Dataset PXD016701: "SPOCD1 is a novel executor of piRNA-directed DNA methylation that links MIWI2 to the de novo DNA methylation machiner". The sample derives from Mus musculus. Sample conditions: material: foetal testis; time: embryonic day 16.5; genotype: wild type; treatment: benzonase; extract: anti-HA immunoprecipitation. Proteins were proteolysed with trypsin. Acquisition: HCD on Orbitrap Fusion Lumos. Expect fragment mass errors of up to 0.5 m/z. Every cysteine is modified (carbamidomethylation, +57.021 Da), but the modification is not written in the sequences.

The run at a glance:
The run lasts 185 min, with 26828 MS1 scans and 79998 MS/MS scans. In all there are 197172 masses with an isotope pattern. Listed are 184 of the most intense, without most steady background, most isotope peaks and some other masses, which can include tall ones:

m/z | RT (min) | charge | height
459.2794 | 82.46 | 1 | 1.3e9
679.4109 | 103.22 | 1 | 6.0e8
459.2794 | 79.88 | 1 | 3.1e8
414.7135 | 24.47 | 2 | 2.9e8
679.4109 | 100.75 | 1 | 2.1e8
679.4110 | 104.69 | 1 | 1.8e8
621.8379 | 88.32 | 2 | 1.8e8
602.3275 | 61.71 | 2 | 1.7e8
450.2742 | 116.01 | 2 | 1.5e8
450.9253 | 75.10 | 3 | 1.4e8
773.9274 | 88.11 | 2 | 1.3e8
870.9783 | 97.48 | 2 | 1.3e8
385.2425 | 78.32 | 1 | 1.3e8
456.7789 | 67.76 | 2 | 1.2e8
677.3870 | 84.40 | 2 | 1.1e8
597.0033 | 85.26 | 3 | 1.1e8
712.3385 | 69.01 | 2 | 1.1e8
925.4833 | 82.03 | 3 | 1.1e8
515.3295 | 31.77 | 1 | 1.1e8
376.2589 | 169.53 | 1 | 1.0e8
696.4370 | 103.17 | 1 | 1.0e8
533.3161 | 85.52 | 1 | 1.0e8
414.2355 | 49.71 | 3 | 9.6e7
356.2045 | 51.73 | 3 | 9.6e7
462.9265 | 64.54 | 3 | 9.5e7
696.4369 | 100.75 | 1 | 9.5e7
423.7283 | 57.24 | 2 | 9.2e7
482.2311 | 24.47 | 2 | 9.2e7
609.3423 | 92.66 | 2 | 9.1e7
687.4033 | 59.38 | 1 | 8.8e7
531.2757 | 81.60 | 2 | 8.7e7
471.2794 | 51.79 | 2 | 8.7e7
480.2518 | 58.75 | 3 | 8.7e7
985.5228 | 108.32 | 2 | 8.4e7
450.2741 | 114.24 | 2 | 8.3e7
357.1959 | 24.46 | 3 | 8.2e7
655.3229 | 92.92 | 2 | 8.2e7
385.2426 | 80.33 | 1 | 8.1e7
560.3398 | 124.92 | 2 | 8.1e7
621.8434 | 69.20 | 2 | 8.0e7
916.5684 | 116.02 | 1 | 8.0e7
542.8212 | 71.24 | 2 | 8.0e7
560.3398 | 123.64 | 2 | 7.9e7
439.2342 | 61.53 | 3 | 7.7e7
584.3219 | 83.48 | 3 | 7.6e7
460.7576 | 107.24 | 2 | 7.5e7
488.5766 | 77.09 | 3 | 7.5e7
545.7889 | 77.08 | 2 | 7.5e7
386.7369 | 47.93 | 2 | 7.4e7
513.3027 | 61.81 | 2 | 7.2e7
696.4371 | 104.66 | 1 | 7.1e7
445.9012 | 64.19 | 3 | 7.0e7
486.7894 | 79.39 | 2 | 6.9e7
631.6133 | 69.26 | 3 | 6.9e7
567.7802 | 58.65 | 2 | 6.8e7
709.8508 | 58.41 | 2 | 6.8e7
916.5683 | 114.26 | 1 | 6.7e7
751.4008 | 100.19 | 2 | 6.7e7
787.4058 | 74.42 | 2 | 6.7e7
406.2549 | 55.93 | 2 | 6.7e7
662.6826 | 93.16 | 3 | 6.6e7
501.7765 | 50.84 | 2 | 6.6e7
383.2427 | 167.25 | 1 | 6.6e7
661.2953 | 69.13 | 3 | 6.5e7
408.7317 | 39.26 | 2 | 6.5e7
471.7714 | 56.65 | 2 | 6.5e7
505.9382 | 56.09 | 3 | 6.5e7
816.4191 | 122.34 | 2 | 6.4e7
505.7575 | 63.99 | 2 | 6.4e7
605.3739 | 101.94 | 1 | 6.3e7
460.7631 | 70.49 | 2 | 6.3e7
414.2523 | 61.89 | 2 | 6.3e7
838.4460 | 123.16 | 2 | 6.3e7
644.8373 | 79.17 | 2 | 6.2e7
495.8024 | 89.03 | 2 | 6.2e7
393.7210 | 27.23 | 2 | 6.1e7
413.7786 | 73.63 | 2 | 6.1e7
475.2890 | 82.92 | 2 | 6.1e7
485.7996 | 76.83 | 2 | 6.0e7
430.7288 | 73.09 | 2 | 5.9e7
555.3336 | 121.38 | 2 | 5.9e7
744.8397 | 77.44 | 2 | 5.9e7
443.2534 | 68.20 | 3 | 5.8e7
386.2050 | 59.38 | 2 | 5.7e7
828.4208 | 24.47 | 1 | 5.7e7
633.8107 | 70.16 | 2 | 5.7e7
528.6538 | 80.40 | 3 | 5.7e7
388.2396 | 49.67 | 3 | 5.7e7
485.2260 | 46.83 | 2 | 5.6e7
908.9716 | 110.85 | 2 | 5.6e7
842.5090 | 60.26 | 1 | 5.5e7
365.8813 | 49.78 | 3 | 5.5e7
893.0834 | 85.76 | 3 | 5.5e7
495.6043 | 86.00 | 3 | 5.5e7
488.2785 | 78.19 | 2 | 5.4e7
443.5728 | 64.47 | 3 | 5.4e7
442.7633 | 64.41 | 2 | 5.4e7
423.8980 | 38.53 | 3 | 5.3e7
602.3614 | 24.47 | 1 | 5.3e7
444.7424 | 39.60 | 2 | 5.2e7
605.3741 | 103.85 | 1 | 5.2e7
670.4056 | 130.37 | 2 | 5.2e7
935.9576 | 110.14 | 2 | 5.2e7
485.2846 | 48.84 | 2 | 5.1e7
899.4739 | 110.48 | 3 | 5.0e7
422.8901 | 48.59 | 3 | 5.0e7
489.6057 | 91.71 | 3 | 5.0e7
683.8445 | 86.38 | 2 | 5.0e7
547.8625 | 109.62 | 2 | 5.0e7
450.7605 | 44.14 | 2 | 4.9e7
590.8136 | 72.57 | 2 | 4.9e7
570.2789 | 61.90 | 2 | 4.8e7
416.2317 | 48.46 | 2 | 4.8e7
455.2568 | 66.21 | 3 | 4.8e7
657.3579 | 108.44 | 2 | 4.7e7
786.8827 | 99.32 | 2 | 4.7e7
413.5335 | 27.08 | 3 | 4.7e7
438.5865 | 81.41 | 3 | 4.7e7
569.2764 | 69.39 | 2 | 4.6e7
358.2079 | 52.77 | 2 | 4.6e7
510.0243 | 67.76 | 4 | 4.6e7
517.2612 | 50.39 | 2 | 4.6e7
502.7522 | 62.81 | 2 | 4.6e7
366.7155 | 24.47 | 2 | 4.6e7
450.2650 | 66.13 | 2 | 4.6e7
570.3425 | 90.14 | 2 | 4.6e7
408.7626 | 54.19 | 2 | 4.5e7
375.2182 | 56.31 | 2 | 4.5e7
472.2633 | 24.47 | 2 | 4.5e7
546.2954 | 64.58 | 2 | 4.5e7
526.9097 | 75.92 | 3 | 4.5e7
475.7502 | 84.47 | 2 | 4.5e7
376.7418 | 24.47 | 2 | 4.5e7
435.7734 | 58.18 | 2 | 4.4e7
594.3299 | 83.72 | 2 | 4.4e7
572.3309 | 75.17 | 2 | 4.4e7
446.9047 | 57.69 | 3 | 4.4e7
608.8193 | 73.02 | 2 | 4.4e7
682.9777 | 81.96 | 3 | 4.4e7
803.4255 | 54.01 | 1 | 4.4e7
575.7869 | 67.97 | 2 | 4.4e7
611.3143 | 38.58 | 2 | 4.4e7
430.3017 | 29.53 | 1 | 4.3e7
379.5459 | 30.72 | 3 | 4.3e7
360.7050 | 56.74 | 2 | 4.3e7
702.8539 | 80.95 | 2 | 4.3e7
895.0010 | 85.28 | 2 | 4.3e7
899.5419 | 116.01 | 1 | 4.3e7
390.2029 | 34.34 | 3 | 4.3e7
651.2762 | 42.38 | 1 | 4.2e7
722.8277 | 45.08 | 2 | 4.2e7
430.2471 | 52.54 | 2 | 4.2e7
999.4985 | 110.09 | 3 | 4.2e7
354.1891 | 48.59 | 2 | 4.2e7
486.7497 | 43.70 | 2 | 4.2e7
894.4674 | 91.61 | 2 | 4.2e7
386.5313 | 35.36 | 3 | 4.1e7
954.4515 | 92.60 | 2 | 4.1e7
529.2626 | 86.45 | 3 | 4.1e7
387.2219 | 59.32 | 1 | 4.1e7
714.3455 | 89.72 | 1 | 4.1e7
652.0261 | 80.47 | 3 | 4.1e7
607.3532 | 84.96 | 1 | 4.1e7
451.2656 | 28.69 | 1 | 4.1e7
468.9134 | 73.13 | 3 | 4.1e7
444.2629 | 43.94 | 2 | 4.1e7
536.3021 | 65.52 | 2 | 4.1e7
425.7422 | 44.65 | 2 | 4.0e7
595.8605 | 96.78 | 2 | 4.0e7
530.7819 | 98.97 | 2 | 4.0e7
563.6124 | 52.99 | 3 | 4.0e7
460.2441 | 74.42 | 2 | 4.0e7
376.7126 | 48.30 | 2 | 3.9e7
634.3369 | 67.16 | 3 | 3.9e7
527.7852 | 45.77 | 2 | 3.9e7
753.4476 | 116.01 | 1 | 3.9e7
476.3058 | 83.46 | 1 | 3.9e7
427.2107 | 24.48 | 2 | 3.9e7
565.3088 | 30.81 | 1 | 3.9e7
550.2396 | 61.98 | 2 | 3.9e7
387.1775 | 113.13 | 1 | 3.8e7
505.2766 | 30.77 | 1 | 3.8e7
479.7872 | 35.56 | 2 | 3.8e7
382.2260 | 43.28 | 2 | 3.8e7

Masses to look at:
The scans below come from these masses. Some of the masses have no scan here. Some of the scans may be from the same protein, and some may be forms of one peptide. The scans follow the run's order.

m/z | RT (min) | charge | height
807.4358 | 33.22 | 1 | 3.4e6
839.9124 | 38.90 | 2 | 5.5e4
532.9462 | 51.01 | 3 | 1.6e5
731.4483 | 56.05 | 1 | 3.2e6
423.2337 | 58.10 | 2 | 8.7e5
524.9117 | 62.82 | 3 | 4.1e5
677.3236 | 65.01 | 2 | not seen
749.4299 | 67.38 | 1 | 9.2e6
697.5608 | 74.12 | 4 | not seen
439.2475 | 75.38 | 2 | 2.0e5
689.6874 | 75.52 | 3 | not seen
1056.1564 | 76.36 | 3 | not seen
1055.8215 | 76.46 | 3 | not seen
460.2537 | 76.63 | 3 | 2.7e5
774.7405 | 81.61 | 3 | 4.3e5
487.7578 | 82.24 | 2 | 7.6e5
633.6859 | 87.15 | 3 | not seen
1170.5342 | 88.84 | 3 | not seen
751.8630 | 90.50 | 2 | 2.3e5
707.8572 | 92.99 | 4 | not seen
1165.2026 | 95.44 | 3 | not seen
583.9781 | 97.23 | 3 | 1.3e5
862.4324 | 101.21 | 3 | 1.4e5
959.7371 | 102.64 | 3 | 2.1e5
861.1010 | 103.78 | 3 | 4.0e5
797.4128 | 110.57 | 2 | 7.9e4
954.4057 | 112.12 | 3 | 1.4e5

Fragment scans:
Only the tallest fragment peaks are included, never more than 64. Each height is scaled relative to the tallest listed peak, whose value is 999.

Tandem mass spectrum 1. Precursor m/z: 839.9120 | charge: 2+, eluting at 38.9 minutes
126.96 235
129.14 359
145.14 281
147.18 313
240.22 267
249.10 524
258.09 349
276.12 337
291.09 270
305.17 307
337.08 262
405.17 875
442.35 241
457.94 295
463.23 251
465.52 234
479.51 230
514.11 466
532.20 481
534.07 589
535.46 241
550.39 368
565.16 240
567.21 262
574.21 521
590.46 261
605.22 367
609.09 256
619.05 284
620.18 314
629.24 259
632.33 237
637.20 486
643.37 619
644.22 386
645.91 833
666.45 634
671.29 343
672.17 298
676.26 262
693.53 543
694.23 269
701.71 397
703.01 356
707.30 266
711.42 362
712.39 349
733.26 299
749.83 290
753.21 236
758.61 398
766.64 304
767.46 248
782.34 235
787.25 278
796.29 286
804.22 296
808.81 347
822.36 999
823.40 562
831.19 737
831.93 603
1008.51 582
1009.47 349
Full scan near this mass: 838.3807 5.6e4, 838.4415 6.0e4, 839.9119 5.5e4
Hits:
1. YLQEHPEAHGQIEK (99%)
Assignments: 147.18 -> y1+; 276.12 -> y2+; 574.21 -> y5+; 711.42 -> y6+; 782.34 -> y7+; 1008.51 -> y9+; 701.71 -> y12++; 758.61 -> y13++; 405.17 -> b3+; 534.07 -> b4+; 671.29 -> b5+; 129.14 -> y1-H2O+; 694.23 -> y6-NH3+; 249.10 -> a2+; 831.19 -> precursor-H2O++; 1009.47 -> y9+ isotope

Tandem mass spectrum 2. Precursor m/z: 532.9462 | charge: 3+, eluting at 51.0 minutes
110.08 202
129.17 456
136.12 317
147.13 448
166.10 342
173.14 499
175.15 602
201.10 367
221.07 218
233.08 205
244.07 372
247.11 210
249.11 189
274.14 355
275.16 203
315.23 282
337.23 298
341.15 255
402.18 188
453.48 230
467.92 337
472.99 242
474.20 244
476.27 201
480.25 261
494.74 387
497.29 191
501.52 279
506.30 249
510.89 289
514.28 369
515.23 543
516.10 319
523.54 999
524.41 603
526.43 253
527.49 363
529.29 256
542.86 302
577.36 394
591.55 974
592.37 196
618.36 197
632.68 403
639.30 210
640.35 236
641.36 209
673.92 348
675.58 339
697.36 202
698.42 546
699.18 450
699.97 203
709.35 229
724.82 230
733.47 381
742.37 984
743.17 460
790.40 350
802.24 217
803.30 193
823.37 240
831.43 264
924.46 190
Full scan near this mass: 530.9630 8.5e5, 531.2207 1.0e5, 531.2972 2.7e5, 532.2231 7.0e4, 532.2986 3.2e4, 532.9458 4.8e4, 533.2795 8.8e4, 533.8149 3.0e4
Hits:
1. LSDQAASTNSVFTKK (99%)
Assignments: 147.13 -> y1+; 523.54 -> y4+; 709.35 -> y6+; 823.37 -> y7+; 924.46 -> y8+; 577.36 -> y11++; 742.37 -> y14++; 201.10 -> b2+; 515.23 -> b5+; 337.23 -> b7++; 129.17 -> y1-H2O+; 173.14 -> a2+; 497.29 -> b5-H2O+ or y9-H2O++; 506.30 -> y9++ or y4-NH3+

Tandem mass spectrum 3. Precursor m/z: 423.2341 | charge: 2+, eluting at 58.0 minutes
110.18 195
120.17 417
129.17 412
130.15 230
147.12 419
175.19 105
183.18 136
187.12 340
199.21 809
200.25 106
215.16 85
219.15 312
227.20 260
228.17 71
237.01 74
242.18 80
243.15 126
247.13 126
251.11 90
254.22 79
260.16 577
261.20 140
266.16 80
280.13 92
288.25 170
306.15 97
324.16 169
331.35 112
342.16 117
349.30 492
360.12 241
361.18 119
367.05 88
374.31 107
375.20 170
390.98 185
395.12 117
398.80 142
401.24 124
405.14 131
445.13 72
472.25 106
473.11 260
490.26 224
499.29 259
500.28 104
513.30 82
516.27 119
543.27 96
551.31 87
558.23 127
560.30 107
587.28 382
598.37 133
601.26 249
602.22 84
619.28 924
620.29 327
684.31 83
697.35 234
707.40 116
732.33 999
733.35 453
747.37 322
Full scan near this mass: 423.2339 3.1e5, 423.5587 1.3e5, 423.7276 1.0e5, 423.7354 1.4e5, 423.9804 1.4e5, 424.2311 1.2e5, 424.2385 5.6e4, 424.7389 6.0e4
Hits:
1. ILEDDLK (95%)
Assignments: 147.12 -> y1+; 260.16 -> y2+; 375.20 -> y3+; 490.26 -> y4+; 619.28 -> y5+; 732.33 -> y6+; 227.20 -> b2+; 129.17 -> y1-H2O+; 242.18 -> y2-H2O+; 243.15 -> y2-NH3+; 472.25 -> y4-H2O+; 601.26 -> y5-H2O+; 199.21 -> a2+; 620.29 -> y5+ isotope; 733.35 -> y6+ isotope

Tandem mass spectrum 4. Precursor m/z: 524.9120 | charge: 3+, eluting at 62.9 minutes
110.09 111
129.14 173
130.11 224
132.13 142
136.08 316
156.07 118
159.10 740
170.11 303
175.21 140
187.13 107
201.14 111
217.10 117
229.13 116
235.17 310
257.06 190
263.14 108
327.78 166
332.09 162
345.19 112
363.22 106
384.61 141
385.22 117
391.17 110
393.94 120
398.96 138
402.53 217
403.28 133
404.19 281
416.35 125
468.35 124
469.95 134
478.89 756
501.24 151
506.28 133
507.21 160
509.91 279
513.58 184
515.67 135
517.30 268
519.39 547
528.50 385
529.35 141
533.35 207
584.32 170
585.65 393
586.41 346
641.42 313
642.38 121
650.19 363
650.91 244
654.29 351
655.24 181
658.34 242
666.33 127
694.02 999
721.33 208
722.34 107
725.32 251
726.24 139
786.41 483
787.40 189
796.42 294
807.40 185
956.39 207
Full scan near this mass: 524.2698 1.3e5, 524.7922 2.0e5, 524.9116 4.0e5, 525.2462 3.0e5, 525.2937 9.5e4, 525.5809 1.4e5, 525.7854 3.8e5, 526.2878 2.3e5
Hits:
1. WSEDVCAAHLTQR (99%)
Assignments: 175.21 -> y1+; 404.19 -> y3+; 517.30 -> y4+; 654.29 -> y5+; 327.78 -> y5++; 725.32 -> y6+; 363.22 -> y6++; 796.42 -> y7+; 398.96 -> y7++; 956.39 -> y8+; 478.89 -> y8++; 650.19 -> y11++; 694.02 -> y12++; 528.50 -> y9++ or b9++; 585.65 -> y10++ or b10++; 110.09 -> imm(H); 159.10 -> imm(W); 655.24 -> y5+ isotope; 726.24 -> y6+ isotope

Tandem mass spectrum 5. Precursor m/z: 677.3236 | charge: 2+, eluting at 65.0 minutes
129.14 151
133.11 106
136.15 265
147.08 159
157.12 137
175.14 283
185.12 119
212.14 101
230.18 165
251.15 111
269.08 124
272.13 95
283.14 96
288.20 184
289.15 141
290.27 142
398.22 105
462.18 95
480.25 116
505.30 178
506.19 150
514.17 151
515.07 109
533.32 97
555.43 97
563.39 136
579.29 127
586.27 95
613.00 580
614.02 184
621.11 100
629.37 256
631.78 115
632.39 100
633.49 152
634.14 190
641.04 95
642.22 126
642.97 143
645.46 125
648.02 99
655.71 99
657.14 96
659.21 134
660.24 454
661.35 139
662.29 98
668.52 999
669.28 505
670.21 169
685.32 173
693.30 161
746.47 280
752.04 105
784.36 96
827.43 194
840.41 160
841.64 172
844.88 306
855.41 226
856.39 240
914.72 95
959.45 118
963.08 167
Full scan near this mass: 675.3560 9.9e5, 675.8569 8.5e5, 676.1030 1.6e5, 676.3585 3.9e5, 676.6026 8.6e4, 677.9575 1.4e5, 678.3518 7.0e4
Hits:
1. EREVFNCMLR (98%)
Assignments: 175.14 -> y1+; 288.20 -> y2+; 579.29 -> y4+; 693.30 -> y5+; 840.41 -> y6+; 613.00 -> y9++; 514.17 -> b4+; 157.12 -> y1-H2O+; 269.08 -> b2-NH3+; 398.22 -> b3-NH3+; 668.52 -> precursor-H2O++

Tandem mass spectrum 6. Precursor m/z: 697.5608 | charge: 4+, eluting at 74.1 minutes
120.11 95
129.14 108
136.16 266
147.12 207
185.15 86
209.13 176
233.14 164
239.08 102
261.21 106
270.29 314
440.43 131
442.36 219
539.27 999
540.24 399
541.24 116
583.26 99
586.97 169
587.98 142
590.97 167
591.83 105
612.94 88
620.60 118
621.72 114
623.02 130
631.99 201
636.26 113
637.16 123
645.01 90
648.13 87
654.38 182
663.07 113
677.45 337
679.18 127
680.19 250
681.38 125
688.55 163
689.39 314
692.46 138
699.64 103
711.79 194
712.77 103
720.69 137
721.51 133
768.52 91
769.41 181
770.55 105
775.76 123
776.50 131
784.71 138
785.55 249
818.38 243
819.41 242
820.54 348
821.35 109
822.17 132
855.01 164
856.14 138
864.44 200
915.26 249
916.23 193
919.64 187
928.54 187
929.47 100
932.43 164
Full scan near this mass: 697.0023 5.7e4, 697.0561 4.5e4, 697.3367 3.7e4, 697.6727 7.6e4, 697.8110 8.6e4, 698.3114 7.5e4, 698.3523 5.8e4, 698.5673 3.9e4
Hits:
1. AHGGPNFMM[+15.9949]HSGISQASEYDDPPGLR (55%)
2. AHGGPNFM[+15.9949]MHSGISQASEYDDPPGLR (45%)
The fragments leave the site open.
Assignments, taking the likeliest candidate: 442.36 -> y4+; 539.27 -> y5+; 654.38 -> y6+; 769.41 -> y7+; 932.43 -> y8+; 209.13 -> b2+; 677.45 -> b13++; 820.54 -> b16++; 928.54 -> b18++; 270.29 -> y5++ or y2-H2O+; 120.11 -> imm(F); 136.16 -> imm(Y); 540.24 -> y5+ isotope; 770.55 -> y7+ isotope

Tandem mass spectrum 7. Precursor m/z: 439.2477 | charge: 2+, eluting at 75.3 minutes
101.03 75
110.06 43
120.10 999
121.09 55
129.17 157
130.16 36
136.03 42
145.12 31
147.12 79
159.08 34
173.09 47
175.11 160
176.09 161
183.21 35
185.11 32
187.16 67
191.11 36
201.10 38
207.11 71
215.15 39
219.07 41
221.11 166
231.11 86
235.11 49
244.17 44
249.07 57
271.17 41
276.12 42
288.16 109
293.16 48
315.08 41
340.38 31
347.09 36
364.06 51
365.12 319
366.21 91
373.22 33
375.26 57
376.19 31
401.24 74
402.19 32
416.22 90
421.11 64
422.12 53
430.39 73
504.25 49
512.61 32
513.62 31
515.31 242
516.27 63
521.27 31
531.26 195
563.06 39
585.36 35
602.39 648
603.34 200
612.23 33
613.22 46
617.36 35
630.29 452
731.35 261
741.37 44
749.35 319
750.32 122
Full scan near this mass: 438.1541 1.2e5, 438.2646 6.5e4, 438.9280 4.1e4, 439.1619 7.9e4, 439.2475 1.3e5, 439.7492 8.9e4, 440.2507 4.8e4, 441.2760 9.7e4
Hits:
1. GAFSNILR (90%)
Assignments: 175.11 -> y1+; 288.16 -> y2+; 401.24 -> y3+; 515.31 -> y4+; 602.39 -> y5+; 749.35 -> y6+; 129.17 -> b2+; 276.12 -> b3+; 271.17 -> y2-NH3+; 585.36 -> y5-NH3+; 731.35 -> y6-H2O+; 101.03 -> a2+; 120.10 -> imm(F); 516.27 -> y4+ isotope; 603.34 -> y5+ isotope; 750.32 -> y6+ isotope

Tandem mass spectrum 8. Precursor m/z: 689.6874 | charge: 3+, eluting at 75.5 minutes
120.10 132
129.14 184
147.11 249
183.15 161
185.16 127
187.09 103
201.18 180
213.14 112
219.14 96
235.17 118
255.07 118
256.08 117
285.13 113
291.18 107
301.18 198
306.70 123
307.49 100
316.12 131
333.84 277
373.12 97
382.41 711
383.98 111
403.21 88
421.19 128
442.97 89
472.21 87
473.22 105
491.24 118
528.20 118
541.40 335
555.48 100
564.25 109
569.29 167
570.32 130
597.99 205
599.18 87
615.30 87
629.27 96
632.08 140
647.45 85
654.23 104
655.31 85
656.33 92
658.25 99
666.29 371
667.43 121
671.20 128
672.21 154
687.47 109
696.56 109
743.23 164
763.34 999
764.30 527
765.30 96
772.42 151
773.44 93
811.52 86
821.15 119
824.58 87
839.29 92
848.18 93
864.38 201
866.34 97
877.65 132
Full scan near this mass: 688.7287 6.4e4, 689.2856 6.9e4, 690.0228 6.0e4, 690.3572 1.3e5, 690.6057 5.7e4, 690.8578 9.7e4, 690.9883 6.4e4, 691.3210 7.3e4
Hits:
1. FSVSPASPSSQQTPPPVTPR (99%)
Assignments: 373.12 -> y3+; 472.21 -> y4+; 569.29 -> y5+; 666.29 -> y6+; 763.34 -> y7+; 382.41 -> y7++; 864.38 -> y8+; 696.56 -> y13++; 421.19 -> b4+; 255.07 -> y2-NH3+; 316.12 -> b3-H2O+; 658.25 -> b7-H2O+; 667.43 -> y6+ isotope; 764.30 -> y7+ isotope

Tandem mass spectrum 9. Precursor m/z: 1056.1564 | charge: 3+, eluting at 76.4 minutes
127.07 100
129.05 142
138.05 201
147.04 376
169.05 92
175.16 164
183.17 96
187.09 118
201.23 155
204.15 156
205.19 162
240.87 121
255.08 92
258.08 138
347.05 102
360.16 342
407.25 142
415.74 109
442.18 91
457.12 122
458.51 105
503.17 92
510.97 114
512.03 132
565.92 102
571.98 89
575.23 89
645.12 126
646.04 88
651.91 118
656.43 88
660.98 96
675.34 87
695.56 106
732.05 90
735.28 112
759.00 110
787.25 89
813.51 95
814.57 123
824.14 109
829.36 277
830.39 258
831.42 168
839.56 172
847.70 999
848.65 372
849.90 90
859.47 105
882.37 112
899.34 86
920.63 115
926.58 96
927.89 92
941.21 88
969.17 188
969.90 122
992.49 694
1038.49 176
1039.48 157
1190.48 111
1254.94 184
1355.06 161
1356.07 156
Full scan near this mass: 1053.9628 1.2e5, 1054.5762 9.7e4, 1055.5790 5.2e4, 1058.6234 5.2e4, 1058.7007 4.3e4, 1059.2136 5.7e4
Hits:
1. EAAGEAEEEAELGSVPGGERPAGEGQGEPSLR with an M+1 precursor (50%)
Assignments: 175.16 -> y1+; 847.70 -> y17++; 969.17 -> y20++; 1355.06 -> y27++; 201.23 -> b2+; 787.25 -> b8+; 183.17 -> b2-H2O+; 1190.48 -> b25++ or y24++; 1254.94 -> y25++ or b26++

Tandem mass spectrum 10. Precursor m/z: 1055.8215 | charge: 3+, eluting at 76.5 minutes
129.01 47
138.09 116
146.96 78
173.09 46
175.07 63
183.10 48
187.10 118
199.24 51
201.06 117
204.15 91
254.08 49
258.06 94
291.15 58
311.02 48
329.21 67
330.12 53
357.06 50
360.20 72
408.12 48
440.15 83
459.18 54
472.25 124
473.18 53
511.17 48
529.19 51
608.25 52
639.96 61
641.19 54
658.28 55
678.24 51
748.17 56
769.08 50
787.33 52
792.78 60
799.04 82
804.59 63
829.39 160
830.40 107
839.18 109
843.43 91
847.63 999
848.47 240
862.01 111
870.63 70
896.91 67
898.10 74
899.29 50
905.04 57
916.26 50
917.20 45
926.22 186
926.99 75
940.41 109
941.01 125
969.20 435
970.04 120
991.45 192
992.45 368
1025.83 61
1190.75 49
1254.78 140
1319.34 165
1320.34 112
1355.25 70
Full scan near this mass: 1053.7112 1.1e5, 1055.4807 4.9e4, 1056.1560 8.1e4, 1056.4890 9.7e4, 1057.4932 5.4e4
Hits:
1. EAAGEAEEEAELGSVPGGERPAGEGQGEPSLR (99%)
Assignments: 175.07 -> y1+; 472.25 -> y4+; 843.43 -> y8+; 799.04 -> y16++; 847.63 -> y17++; 896.91 -> y18++; 940.41 -> y19++; 969.20 -> y20++; 1025.83 -> y21++; 1319.34 -> y26++; 201.06 -> b2+; 329.21 -> b4+; 529.19 -> b6+; 787.33 -> b8+; 916.26 -> b9+; 183.10 -> b2-H2O+; 254.08 -> b3-H2O+; 311.02 -> b4-H2O+; 440.15 -> b5-H2O+; 511.17 -> b6-H2O+; 173.09 -> a2+; 1254.78 -> y25++ or b26++; 473.18 -> y4+ isotope

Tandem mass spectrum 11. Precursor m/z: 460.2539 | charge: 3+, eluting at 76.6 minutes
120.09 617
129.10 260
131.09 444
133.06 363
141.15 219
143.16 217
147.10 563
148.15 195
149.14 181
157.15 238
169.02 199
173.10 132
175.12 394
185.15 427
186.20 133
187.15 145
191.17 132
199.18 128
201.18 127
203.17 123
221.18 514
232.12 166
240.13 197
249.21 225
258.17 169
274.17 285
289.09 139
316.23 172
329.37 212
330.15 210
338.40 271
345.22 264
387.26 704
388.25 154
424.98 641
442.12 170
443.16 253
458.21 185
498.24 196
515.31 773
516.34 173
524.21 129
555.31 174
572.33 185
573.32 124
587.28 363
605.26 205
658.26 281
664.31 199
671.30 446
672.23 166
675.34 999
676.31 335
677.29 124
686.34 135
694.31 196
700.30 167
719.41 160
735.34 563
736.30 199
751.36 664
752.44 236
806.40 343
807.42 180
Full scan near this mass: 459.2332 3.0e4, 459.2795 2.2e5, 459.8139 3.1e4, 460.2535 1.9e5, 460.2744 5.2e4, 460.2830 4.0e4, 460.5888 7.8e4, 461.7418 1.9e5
Hits:
1. EKISFVCQIVR (99%)
Assignments: 175.12 -> y1+; 274.17 -> y2+; 387.26 -> y3+; 515.31 -> y4+; 675.34 -> y5+; 338.40 -> y5++; 258.17 -> b2+; 458.21 -> b4+; 605.26 -> b5+; 498.24 -> y4-NH3+; 240.13 -> b2-H2O+; 686.34 -> b6-H2O+; 120.09 -> imm(F); 388.25 -> y3+ isotope; 516.34 -> y4+ isotope; 676.31 -> y5+ isotope

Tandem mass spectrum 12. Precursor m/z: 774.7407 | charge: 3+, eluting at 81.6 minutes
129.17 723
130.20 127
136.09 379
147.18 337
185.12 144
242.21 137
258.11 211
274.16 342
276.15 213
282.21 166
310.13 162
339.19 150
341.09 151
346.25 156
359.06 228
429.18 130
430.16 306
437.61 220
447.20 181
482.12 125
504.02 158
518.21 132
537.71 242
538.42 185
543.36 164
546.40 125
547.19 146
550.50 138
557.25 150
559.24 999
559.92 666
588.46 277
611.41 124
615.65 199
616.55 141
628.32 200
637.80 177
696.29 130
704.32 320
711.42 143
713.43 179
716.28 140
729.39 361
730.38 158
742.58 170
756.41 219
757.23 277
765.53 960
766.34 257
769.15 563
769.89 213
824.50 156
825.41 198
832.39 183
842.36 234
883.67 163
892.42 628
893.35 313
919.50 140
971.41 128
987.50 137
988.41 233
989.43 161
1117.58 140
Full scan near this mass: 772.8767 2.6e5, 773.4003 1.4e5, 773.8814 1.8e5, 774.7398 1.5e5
Hits:
1. KLEDAATYLSLPSTKGELEEK (99%)
Assignments: 147.18 -> y1+; 276.15 -> y2+; 518.21 -> y4+; 704.32 -> y6+; 832.39 -> y7+; 1117.58 -> y10+; 559.24 -> y10++; 883.67 -> y16++; 242.21 -> b2+; 557.25 -> b5+; 628.32 -> b6+; 729.39 -> b7+; 892.42 -> b8+; 129.17 -> y1-H2O+; 258.11 -> y2-H2O+; 711.42 -> b7-H2O+; 987.50 -> b9-H2O+; 136.09 -> imm(Y); 730.38 -> b7+ isotope; 893.35 -> b8+ isotope

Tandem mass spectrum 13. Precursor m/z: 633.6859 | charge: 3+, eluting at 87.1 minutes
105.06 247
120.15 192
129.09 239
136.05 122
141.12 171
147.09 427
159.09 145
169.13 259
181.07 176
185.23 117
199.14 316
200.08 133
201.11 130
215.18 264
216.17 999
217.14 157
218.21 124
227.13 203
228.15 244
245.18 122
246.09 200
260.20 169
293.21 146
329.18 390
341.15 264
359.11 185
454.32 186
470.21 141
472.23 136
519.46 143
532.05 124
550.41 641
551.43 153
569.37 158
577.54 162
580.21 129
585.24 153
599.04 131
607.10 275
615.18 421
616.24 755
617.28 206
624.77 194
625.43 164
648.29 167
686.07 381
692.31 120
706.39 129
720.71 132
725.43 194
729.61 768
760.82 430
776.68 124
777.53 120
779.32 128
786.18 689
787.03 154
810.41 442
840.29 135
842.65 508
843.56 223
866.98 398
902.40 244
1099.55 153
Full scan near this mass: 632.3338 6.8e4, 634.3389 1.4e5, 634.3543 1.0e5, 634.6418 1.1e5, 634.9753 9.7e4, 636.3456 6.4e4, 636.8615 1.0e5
Hits:
1. SQILSGTLPQDELKELK (99%)
Assignments: 147.09 -> y1+; 260.20 -> y2+; 1099.55 -> y9+; 550.41 -> y9++; 607.10 -> y10++; 686.07 -> y12++; 729.61 -> y13++; 786.18 -> y14++; 842.65 -> y15++; 216.17 -> b2+; 329.18 -> b3+; 129.09 -> y1-H2O+; 199.14 -> b2-NH3+; 569.37 -> b6-NH3+

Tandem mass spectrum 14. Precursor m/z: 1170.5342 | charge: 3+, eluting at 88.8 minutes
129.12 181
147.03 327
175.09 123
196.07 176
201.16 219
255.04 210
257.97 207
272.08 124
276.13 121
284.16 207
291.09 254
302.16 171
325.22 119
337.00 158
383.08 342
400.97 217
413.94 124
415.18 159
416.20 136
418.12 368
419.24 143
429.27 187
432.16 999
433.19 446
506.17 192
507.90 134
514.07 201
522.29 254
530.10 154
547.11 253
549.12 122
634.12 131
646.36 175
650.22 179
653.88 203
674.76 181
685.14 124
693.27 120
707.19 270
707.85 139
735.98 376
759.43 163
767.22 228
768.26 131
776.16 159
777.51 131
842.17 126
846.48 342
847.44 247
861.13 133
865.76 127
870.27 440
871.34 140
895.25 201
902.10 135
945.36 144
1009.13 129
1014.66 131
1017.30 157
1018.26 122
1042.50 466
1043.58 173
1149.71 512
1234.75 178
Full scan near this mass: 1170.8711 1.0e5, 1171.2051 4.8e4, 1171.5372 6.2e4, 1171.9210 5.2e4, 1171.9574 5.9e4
Hits:
1. [+42.0106]-SCDTQEATRECLGM[+15.9949]NLDGNKEPVSLVESGVR (99%)
Assignments: 175.09 -> y1+; 418.12 -> y4+; 547.11 -> y5+; 646.36 -> y6+; 759.43 -> y7+; 846.48 -> y8+; 945.36 -> y9+; 1042.50 -> y10+; 735.98 -> y14++; 1009.13 -> y19++; 506.17 -> b4+; 634.12 -> b5+; 1234.75 -> b21++; 530.10 -> y5-NH3+; 272.08 -> b2-H2O+; 419.24 -> y4+ isotope; 1043.58 -> y10+ isotope

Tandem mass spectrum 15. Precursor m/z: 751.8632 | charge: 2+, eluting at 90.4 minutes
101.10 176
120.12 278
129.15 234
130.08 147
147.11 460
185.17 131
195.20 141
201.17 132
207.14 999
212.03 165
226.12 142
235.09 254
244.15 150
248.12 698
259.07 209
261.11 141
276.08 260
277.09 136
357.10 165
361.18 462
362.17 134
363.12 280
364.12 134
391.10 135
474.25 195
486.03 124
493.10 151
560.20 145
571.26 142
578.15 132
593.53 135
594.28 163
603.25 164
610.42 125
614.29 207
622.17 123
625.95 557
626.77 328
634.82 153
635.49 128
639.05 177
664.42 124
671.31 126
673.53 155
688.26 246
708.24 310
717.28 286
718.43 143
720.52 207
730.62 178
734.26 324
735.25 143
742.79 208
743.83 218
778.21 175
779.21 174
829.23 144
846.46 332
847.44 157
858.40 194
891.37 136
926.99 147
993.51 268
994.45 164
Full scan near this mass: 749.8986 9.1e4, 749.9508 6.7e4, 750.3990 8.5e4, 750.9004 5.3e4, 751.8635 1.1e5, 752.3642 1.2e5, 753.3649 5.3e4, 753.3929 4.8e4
Hits:
1. SFQM[+15.9949]FENEIITK (99%)
Assignments: 147.11 -> y1+; 248.12 -> y2+; 361.18 -> y3+; 474.25 -> y4+; 603.25 -> y5+; 717.28 -> y6+; 846.46 -> y7+; 993.51 -> y8+; 634.82 -> y10++; 708.24 -> y11++; 235.09 -> b2+; 363.12 -> b3+; 129.15 -> y1-H2O+; 625.95 -> y10-H2O++; 493.10 -> b4-NH3+; 207.14 -> a2+; 742.79 -> precursor-H2O++; 120.12 -> imm(F); 362.17 -> y3+ isotope; 718.43 -> y6+ isotope; 847.44 -> y7+ isotope; 994.45 -> y8+ isotope

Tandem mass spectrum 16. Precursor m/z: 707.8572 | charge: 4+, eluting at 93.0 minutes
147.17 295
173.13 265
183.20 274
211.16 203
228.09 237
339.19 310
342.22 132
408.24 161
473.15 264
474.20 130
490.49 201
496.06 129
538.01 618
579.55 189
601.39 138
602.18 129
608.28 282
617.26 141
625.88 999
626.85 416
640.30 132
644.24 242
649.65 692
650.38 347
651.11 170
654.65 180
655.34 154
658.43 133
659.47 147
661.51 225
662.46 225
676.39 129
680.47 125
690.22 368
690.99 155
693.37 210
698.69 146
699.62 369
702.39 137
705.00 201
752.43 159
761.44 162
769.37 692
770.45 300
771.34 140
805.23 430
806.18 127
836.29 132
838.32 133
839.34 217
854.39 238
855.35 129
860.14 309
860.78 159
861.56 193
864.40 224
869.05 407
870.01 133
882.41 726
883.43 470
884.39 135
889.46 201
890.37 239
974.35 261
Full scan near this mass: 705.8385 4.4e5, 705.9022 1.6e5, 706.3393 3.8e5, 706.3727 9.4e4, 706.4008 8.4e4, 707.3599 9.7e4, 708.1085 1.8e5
Hits:
1. THSGLTDGIPLQSISAPGSGIW[+3.9949]SDGKDK (85%)
Assignments: 147.17 -> y1+; 839.34 -> y7+; 625.88 -> y12++; 661.51 -> y13++; 705.00 -> y14++; 761.44 -> y15++; 805.23 -> y16++; 869.05 -> y17++; 974.35 -> y19++; 769.37 -> b8+; 882.41 -> b9+; 490.49 -> b10++; 654.65 -> b13++; 838.32 -> b17++; 211.16 -> a2+; 649.65 -> y19+++ or y6+; 864.40 -> b9-H2O+ or y26+++; 770.45 -> b8+ isotope; 883.43 -> b9+ isotope

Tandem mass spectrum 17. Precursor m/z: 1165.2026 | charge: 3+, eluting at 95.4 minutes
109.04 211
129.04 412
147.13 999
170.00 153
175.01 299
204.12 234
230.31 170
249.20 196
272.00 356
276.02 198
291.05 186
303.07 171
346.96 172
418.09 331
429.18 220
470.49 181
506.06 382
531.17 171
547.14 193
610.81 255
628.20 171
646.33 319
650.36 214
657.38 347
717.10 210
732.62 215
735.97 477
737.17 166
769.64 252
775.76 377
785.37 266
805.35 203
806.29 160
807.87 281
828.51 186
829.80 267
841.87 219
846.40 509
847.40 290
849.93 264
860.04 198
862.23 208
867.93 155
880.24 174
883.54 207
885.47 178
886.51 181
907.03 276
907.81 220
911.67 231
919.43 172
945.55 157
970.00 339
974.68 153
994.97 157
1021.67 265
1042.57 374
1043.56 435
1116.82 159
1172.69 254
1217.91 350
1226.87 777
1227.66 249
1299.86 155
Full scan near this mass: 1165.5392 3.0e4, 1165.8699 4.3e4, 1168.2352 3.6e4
Against scan 14, this peptide measures about 15.99 Da lighter. The peaks in common include scan 14's y1+, y4+, y5+, y6+, y8+, y9+, y10+ and y14++. Shifted by that mass, divided by the ion's charge: that scan's b21++ to 1226.87.
Hits:
1. [+42.0106]-SCDTQEATRECLGMNLDGNKEPVSLVESGVR (90%)
Assignments: 175.01 -> y1+; 418.09 -> y4+; 547.14 -> y5+; 646.33 -> y6+; 846.40 -> y8+; 945.55 -> y9+; 1042.57 -> y10+; 650.36 -> y12++; 735.97 -> y14++; 849.93 -> y16++; 907.03 -> y17++; 506.06 -> b4+; 610.81 -> b10++; 775.76 -> b13++; 1226.87 -> b21++; 883.54 -> b23+++; 272.00 -> b2-H2O+; 1217.91 -> b21-H2O++ or b21-NH3++; 847.40 -> y8+ isotope

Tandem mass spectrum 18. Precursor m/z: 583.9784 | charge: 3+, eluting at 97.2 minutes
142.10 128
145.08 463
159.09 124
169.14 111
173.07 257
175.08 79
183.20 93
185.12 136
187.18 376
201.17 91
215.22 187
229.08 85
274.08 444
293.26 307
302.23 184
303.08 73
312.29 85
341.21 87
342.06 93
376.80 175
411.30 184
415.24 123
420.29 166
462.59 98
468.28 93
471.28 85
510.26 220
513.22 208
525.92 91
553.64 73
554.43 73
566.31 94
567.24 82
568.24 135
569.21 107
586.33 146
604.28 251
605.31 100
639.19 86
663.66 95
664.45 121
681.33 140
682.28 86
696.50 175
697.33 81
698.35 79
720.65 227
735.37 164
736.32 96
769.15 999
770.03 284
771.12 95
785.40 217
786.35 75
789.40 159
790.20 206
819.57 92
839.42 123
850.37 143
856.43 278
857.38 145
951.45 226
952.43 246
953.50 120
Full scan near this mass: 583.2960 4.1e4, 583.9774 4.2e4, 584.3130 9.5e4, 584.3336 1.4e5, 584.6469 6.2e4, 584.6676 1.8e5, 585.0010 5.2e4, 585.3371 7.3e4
Hits:
1. TASVDIIVTDMPFGKR (99%)
Assignments: 175.08 -> y1+; 604.28 -> y5+; 735.37 -> y6+; 850.37 -> y7+; 951.45 -> y8+; 525.92 -> y9++; 639.19 -> y11++; 696.50 -> y12++; 789.40 -> y14++; 173.07 -> b2+; 586.33 -> y5-H2O+; 341.21 -> b4-H2O+; 145.08 -> a2+; 605.31 -> y5+ isotope; 736.32 -> y6+ isotope

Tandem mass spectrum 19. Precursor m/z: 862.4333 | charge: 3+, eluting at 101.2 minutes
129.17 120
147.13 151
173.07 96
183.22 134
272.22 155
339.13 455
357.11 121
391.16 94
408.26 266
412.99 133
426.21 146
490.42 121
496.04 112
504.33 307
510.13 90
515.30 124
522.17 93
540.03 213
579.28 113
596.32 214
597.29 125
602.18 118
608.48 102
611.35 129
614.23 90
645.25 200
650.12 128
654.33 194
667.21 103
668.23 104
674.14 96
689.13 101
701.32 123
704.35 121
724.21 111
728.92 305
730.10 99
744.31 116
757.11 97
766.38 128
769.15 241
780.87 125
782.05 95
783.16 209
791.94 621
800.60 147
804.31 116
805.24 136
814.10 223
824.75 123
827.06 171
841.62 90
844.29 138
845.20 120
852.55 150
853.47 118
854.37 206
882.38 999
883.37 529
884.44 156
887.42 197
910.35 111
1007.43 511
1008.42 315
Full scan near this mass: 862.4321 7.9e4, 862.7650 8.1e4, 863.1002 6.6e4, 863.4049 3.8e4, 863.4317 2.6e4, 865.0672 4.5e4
Against scan 16, the neutral mass is about 243.12 Da lighter. Shared peaks include scan 16's b8+, b9+, b10++, b13++ and y1+. Shifted by that mass, divided by the ion's charge: scan 16's y7+ to 596.32 (y5+ here), y12++ to 504.33 (y10++ here), y19++ to 852.55 (y17++ here).
Hits:
1. THSGLTDGIPLQSISAPGSGIW[+3.9949]SDGK (80%)
Assignments: 147.13 -> y1+; 596.32 -> y5+; 766.38 -> y7+; 910.35 -> y9+; 1007.43 -> y10+; 504.33 -> y10++; 852.55 -> y17++; 496.04 -> b5+; 769.15 -> b8+; 882.38 -> b9+; 490.42 -> b10++; 654.33 -> b13++; 579.28 -> b6-H2O+ or y5-NH3+; 883.37 -> b9+ isotope; 1008.42 -> y10+ isotope

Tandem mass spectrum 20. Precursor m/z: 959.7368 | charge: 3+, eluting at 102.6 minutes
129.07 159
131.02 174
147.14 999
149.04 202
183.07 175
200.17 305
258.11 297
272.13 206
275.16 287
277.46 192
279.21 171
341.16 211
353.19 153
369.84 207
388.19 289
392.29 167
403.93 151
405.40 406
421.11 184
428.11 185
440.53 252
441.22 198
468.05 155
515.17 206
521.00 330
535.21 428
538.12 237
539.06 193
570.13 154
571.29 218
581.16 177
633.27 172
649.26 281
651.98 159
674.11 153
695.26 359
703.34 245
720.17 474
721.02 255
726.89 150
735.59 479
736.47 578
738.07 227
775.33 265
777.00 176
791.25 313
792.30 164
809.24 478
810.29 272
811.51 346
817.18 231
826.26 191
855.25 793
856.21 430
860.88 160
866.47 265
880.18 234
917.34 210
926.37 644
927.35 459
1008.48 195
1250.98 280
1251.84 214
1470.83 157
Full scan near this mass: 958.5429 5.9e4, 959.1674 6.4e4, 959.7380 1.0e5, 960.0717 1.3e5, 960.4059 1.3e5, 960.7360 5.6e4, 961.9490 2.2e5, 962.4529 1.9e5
Hits:
1. EM[+15.9949]M[+15.9949]DQAAAQLAQDNCELACCFIQK (99%)
Assignments: 147.14 -> y1+; 275.16 -> y2+; 388.19 -> y3+; 535.21 -> y4+; 695.26 -> y5+; 428.11 -> y6++; 926.37 -> y7+; 738.07 -> b6+; 809.24 -> b7+; 880.18 -> b8+; 775.33 -> b14++; 129.07 -> y1-H2O+; 258.11 -> y2-NH3+; 521.00 -> b4-H2O+; 720.17 -> b6-H2O+; 791.25 -> b7-H2O+; 855.25 -> y6+ or b15++; 721.02 -> b6-H2O+ isotope; 792.30 -> b7-H2O+ isotope; 810.29 -> b7+ isotope; 927.35 -> y7+ isotope

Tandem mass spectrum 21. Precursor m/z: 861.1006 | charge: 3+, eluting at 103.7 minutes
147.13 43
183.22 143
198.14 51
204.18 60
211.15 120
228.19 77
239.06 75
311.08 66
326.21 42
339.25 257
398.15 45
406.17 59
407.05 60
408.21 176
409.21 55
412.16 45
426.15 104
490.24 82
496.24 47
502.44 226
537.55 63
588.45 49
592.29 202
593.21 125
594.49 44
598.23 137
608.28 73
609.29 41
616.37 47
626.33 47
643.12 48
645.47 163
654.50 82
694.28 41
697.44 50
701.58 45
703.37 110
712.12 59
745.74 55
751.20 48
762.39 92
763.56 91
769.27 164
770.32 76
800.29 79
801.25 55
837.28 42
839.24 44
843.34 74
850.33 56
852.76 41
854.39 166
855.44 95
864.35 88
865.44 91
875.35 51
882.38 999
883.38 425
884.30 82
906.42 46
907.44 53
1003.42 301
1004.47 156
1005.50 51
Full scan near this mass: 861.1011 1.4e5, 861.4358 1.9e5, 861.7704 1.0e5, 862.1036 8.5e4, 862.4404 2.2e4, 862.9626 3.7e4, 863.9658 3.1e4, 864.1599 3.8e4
Against scan 16, this peptide measures about 247.12 Da lighter. Shared peaks include that scan's b8+, b9+, b10++, b13++ and y1+. Moved by the same mass, divided by the ion's charge: scan 16's y7+ to 592.29 (y5+ here), y12++ to 502.44 (y10++ here), y19++ to 850.33 (y17++ here).
Hits:
1. THSGLTDGIPLQSISAPGSGIWSDGK (99%)
Assignments: 147.13 -> y1+; 204.18 -> y2+; 406.17 -> y4+; 592.29 -> y5+; 762.39 -> y7+; 906.42 -> y9+; 1003.42 -> y10+; 502.44 -> y10++; 850.33 -> y17++; 239.06 -> b2+; 326.21 -> b3+; 496.24 -> b5+; 769.27 -> b8+; 882.38 -> b9+; 490.24 -> b10++; 654.50 -> b13++; 694.28 -> b7-H2O+; 864.35 -> b9-H2O+; 645.47 -> b13-H2O++; 211.15 -> a2+; 854.39 -> a9+; 770.32 -> b8+ isotope; 883.38 -> b9+ isotope; 1004.47 -> y10+ isotope

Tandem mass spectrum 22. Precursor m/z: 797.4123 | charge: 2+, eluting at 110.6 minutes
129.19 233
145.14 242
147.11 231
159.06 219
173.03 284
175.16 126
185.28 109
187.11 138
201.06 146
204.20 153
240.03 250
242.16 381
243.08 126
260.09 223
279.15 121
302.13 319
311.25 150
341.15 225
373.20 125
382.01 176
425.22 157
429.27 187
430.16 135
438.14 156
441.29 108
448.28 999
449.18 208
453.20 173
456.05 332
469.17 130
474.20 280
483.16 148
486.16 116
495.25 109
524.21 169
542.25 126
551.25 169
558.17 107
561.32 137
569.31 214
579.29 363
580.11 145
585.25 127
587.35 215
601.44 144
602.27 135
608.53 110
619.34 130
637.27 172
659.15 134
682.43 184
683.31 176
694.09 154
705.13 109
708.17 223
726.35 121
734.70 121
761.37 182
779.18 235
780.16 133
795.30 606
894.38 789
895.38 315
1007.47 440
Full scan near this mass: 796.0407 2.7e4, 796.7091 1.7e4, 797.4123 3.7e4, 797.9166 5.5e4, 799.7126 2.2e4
Against scan 18, this peptide measures about 156.10 Da lighter. Recurring here: scan 18's b2+. Moved by the same mass: that scan's y5+ to 448.28 (y4+ here), y6+ to 579.29 (y5+ here), y8+ to 795.30 (y7+ here).
Hits:
1. TASVDIIVTDMPFGK (99%)
Assignments: 147.11 -> y1+; 204.20 -> y2+; 448.28 -> y4+; 579.29 -> y5+; 795.30 -> y7+; 894.38 -> y8+; 1007.47 -> y9+; 173.03 -> b2+; 260.09 -> b3+; 474.20 -> b5+; 587.35 -> b6+; 187.11 -> y2-NH3+; 242.16 -> b3-H2O+; 341.15 -> b4-H2O+; 569.31 -> b6-H2O+; 682.43 -> b7-H2O+; 145.14 -> a2+; 449.18 -> y4+ isotope; 580.11 -> y5+ isotope; 895.38 -> y8+ isotope

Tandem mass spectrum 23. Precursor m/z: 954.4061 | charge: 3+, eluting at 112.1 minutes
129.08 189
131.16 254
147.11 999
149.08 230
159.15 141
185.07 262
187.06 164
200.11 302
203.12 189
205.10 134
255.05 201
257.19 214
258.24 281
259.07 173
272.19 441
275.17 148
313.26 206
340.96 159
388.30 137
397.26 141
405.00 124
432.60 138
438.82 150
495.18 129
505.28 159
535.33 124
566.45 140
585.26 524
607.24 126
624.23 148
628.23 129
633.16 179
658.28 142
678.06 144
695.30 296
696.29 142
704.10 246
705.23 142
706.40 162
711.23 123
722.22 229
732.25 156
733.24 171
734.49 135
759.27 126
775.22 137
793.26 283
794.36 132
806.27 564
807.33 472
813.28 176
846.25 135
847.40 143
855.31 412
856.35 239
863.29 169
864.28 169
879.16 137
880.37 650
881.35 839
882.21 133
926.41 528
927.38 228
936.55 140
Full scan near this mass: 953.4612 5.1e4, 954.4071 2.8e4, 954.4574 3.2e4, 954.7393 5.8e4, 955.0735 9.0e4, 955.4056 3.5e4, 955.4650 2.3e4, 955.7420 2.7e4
Compared with scan 20, this peptide measures about 15.99 Da lighter. Shared peaks include scan 20's y1+, y2+, y3+, y4+, y5+ and y7+. Moved by the same mass: scan 20's b6+ to 722.22, b7+ to 793.26, b8+ to 864.28.
Hits:
1. EM[+15.9949]MDQAAAQLAQDNCELACCFIQK (75%)
2. EMM[+15.9949]DQAAAQLAQDNCELACCFIQK (20%)
The fragments leave the site open.
Assignments, taking the likeliest candidate: 147.11 -> y1+; 275.17 -> y2+; 388.30 -> y3+; 535.33 -> y4+; 695.30 -> y5+; 855.31 -> y6+; 926.41 -> y7+; 585.26 -> y9++; 879.16 -> y14++; 722.22 -> b6+; 793.26 -> b7+; 864.28 -> b8+; 847.40 -> b15++; 129.08 -> y1-H2O+; 633.16 -> b5-H2O+; 775.22 -> b7-H2O+; 846.25 -> b8-H2O+; 696.29 -> y5+ isotope; 794.36 -> b7+ isotope; 856.35 -> y6+ isotope; 927.38 -> y7+ isotope

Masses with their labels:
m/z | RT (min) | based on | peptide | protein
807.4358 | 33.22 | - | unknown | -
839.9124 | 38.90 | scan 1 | YLQEHPEAHGQIEK | Dock1
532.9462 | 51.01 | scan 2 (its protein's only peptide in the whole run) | LSDQAASTNSVFTKK | Tax1bp1 (rests on one peptide)
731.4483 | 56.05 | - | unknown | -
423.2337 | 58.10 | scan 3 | ILEDDLK | Abce1
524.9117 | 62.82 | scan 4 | WSEDVCAAHLTQR | Dock1
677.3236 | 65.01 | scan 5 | EREVFNCMLR | Cnot1
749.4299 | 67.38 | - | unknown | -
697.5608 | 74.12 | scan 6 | AHGGPNFMM[+15.9949]HSGISQASEYDDPPGLR (site uncertain) | Cnot1
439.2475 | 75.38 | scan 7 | GAFSNILR | -
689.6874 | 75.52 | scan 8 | FSVSPASPSSQQTPPPVTPR | Dock1
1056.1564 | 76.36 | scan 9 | EAAGEAEEEAELGSVPGGERPAGEGQGEPSLR with an M+1 precursor (uncertain) | Camsap3, if the peptide is right
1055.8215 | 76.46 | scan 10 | EAAGEAEEEAELGSVPGGERPAGEGQGEPSLR | Camsap3
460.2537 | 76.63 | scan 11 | EKISFVCQIVR | Dock1
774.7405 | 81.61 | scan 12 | KLEDAATYLSLPSTKGELEEK | Dock1
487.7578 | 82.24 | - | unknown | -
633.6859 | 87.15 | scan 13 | SQILSGTLPQDELKELK | Dock1
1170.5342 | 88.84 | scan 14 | [+42.0106]-SCDTQEATRECLGM[+15.9949]NLDGNKEPVSLVESGVR | Thumpd3
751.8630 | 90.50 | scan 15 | SFQM[+15.9949]FENEIITK | Dock1
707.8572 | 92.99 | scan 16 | THSGLTDGIPLQSISAPGSGIW[+3.9949]SDGKDK | Cnot1
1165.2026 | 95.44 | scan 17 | [+42.0106]-SCDTQEATRECLGMNLDGNKEPVSLVESGVR | Thumpd3
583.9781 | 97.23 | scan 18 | TASVDIIVTDMPFGKR | Thumpd3
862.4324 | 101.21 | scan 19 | THSGLTDGIPLQSISAPGSGIW[+3.9949]SDGK (uncertain) | Cnot1, if the peptide is right
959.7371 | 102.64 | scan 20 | EM[+15.9949]M[+15.9949]DQAAAQLAQDNCELACCFIQK | Cnot1
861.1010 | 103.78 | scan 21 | THSGLTDGIPLQSISAPGSGIWSDGK | Cnot1
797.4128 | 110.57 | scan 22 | TASVDIIVTDMPFGK | Thumpd3
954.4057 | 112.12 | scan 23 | EM[+15.9949]MDQAAAQLAQDNCELACCFIQK (site uncertain) | Cnot1

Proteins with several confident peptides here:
- Scans 1, 4, 8, 11, 12, 13 and 15: 7 peptides of Dedicator of cytokinesis protein 1 (Dock1, Q8BUR4). These scans cover residues 130-146, 293-303, 560-580, 1120-1131, 1249-1261, 1550-1563 and 1755-1774 of its 1865 residues.
- Scans 5, 6, 16, 20, 21 and 23: 5 peptides of CCR4-NOT transcription complex subunit 1 (Cnot1, Q6ZQ08). These scans cover residues 300-327, 883-892, 1485-1508 and 1823-1848 of its 2375 residues. Scan 19 may belong here too.
- Scans 14, 17, 18 and 22: 3 peptides of tRNA (guanine(6)-N(2))-methyltransferase THUMP3 (Thumpd3, P97770). These scans cover residues 2-32 and 399-414 of its 505 residues.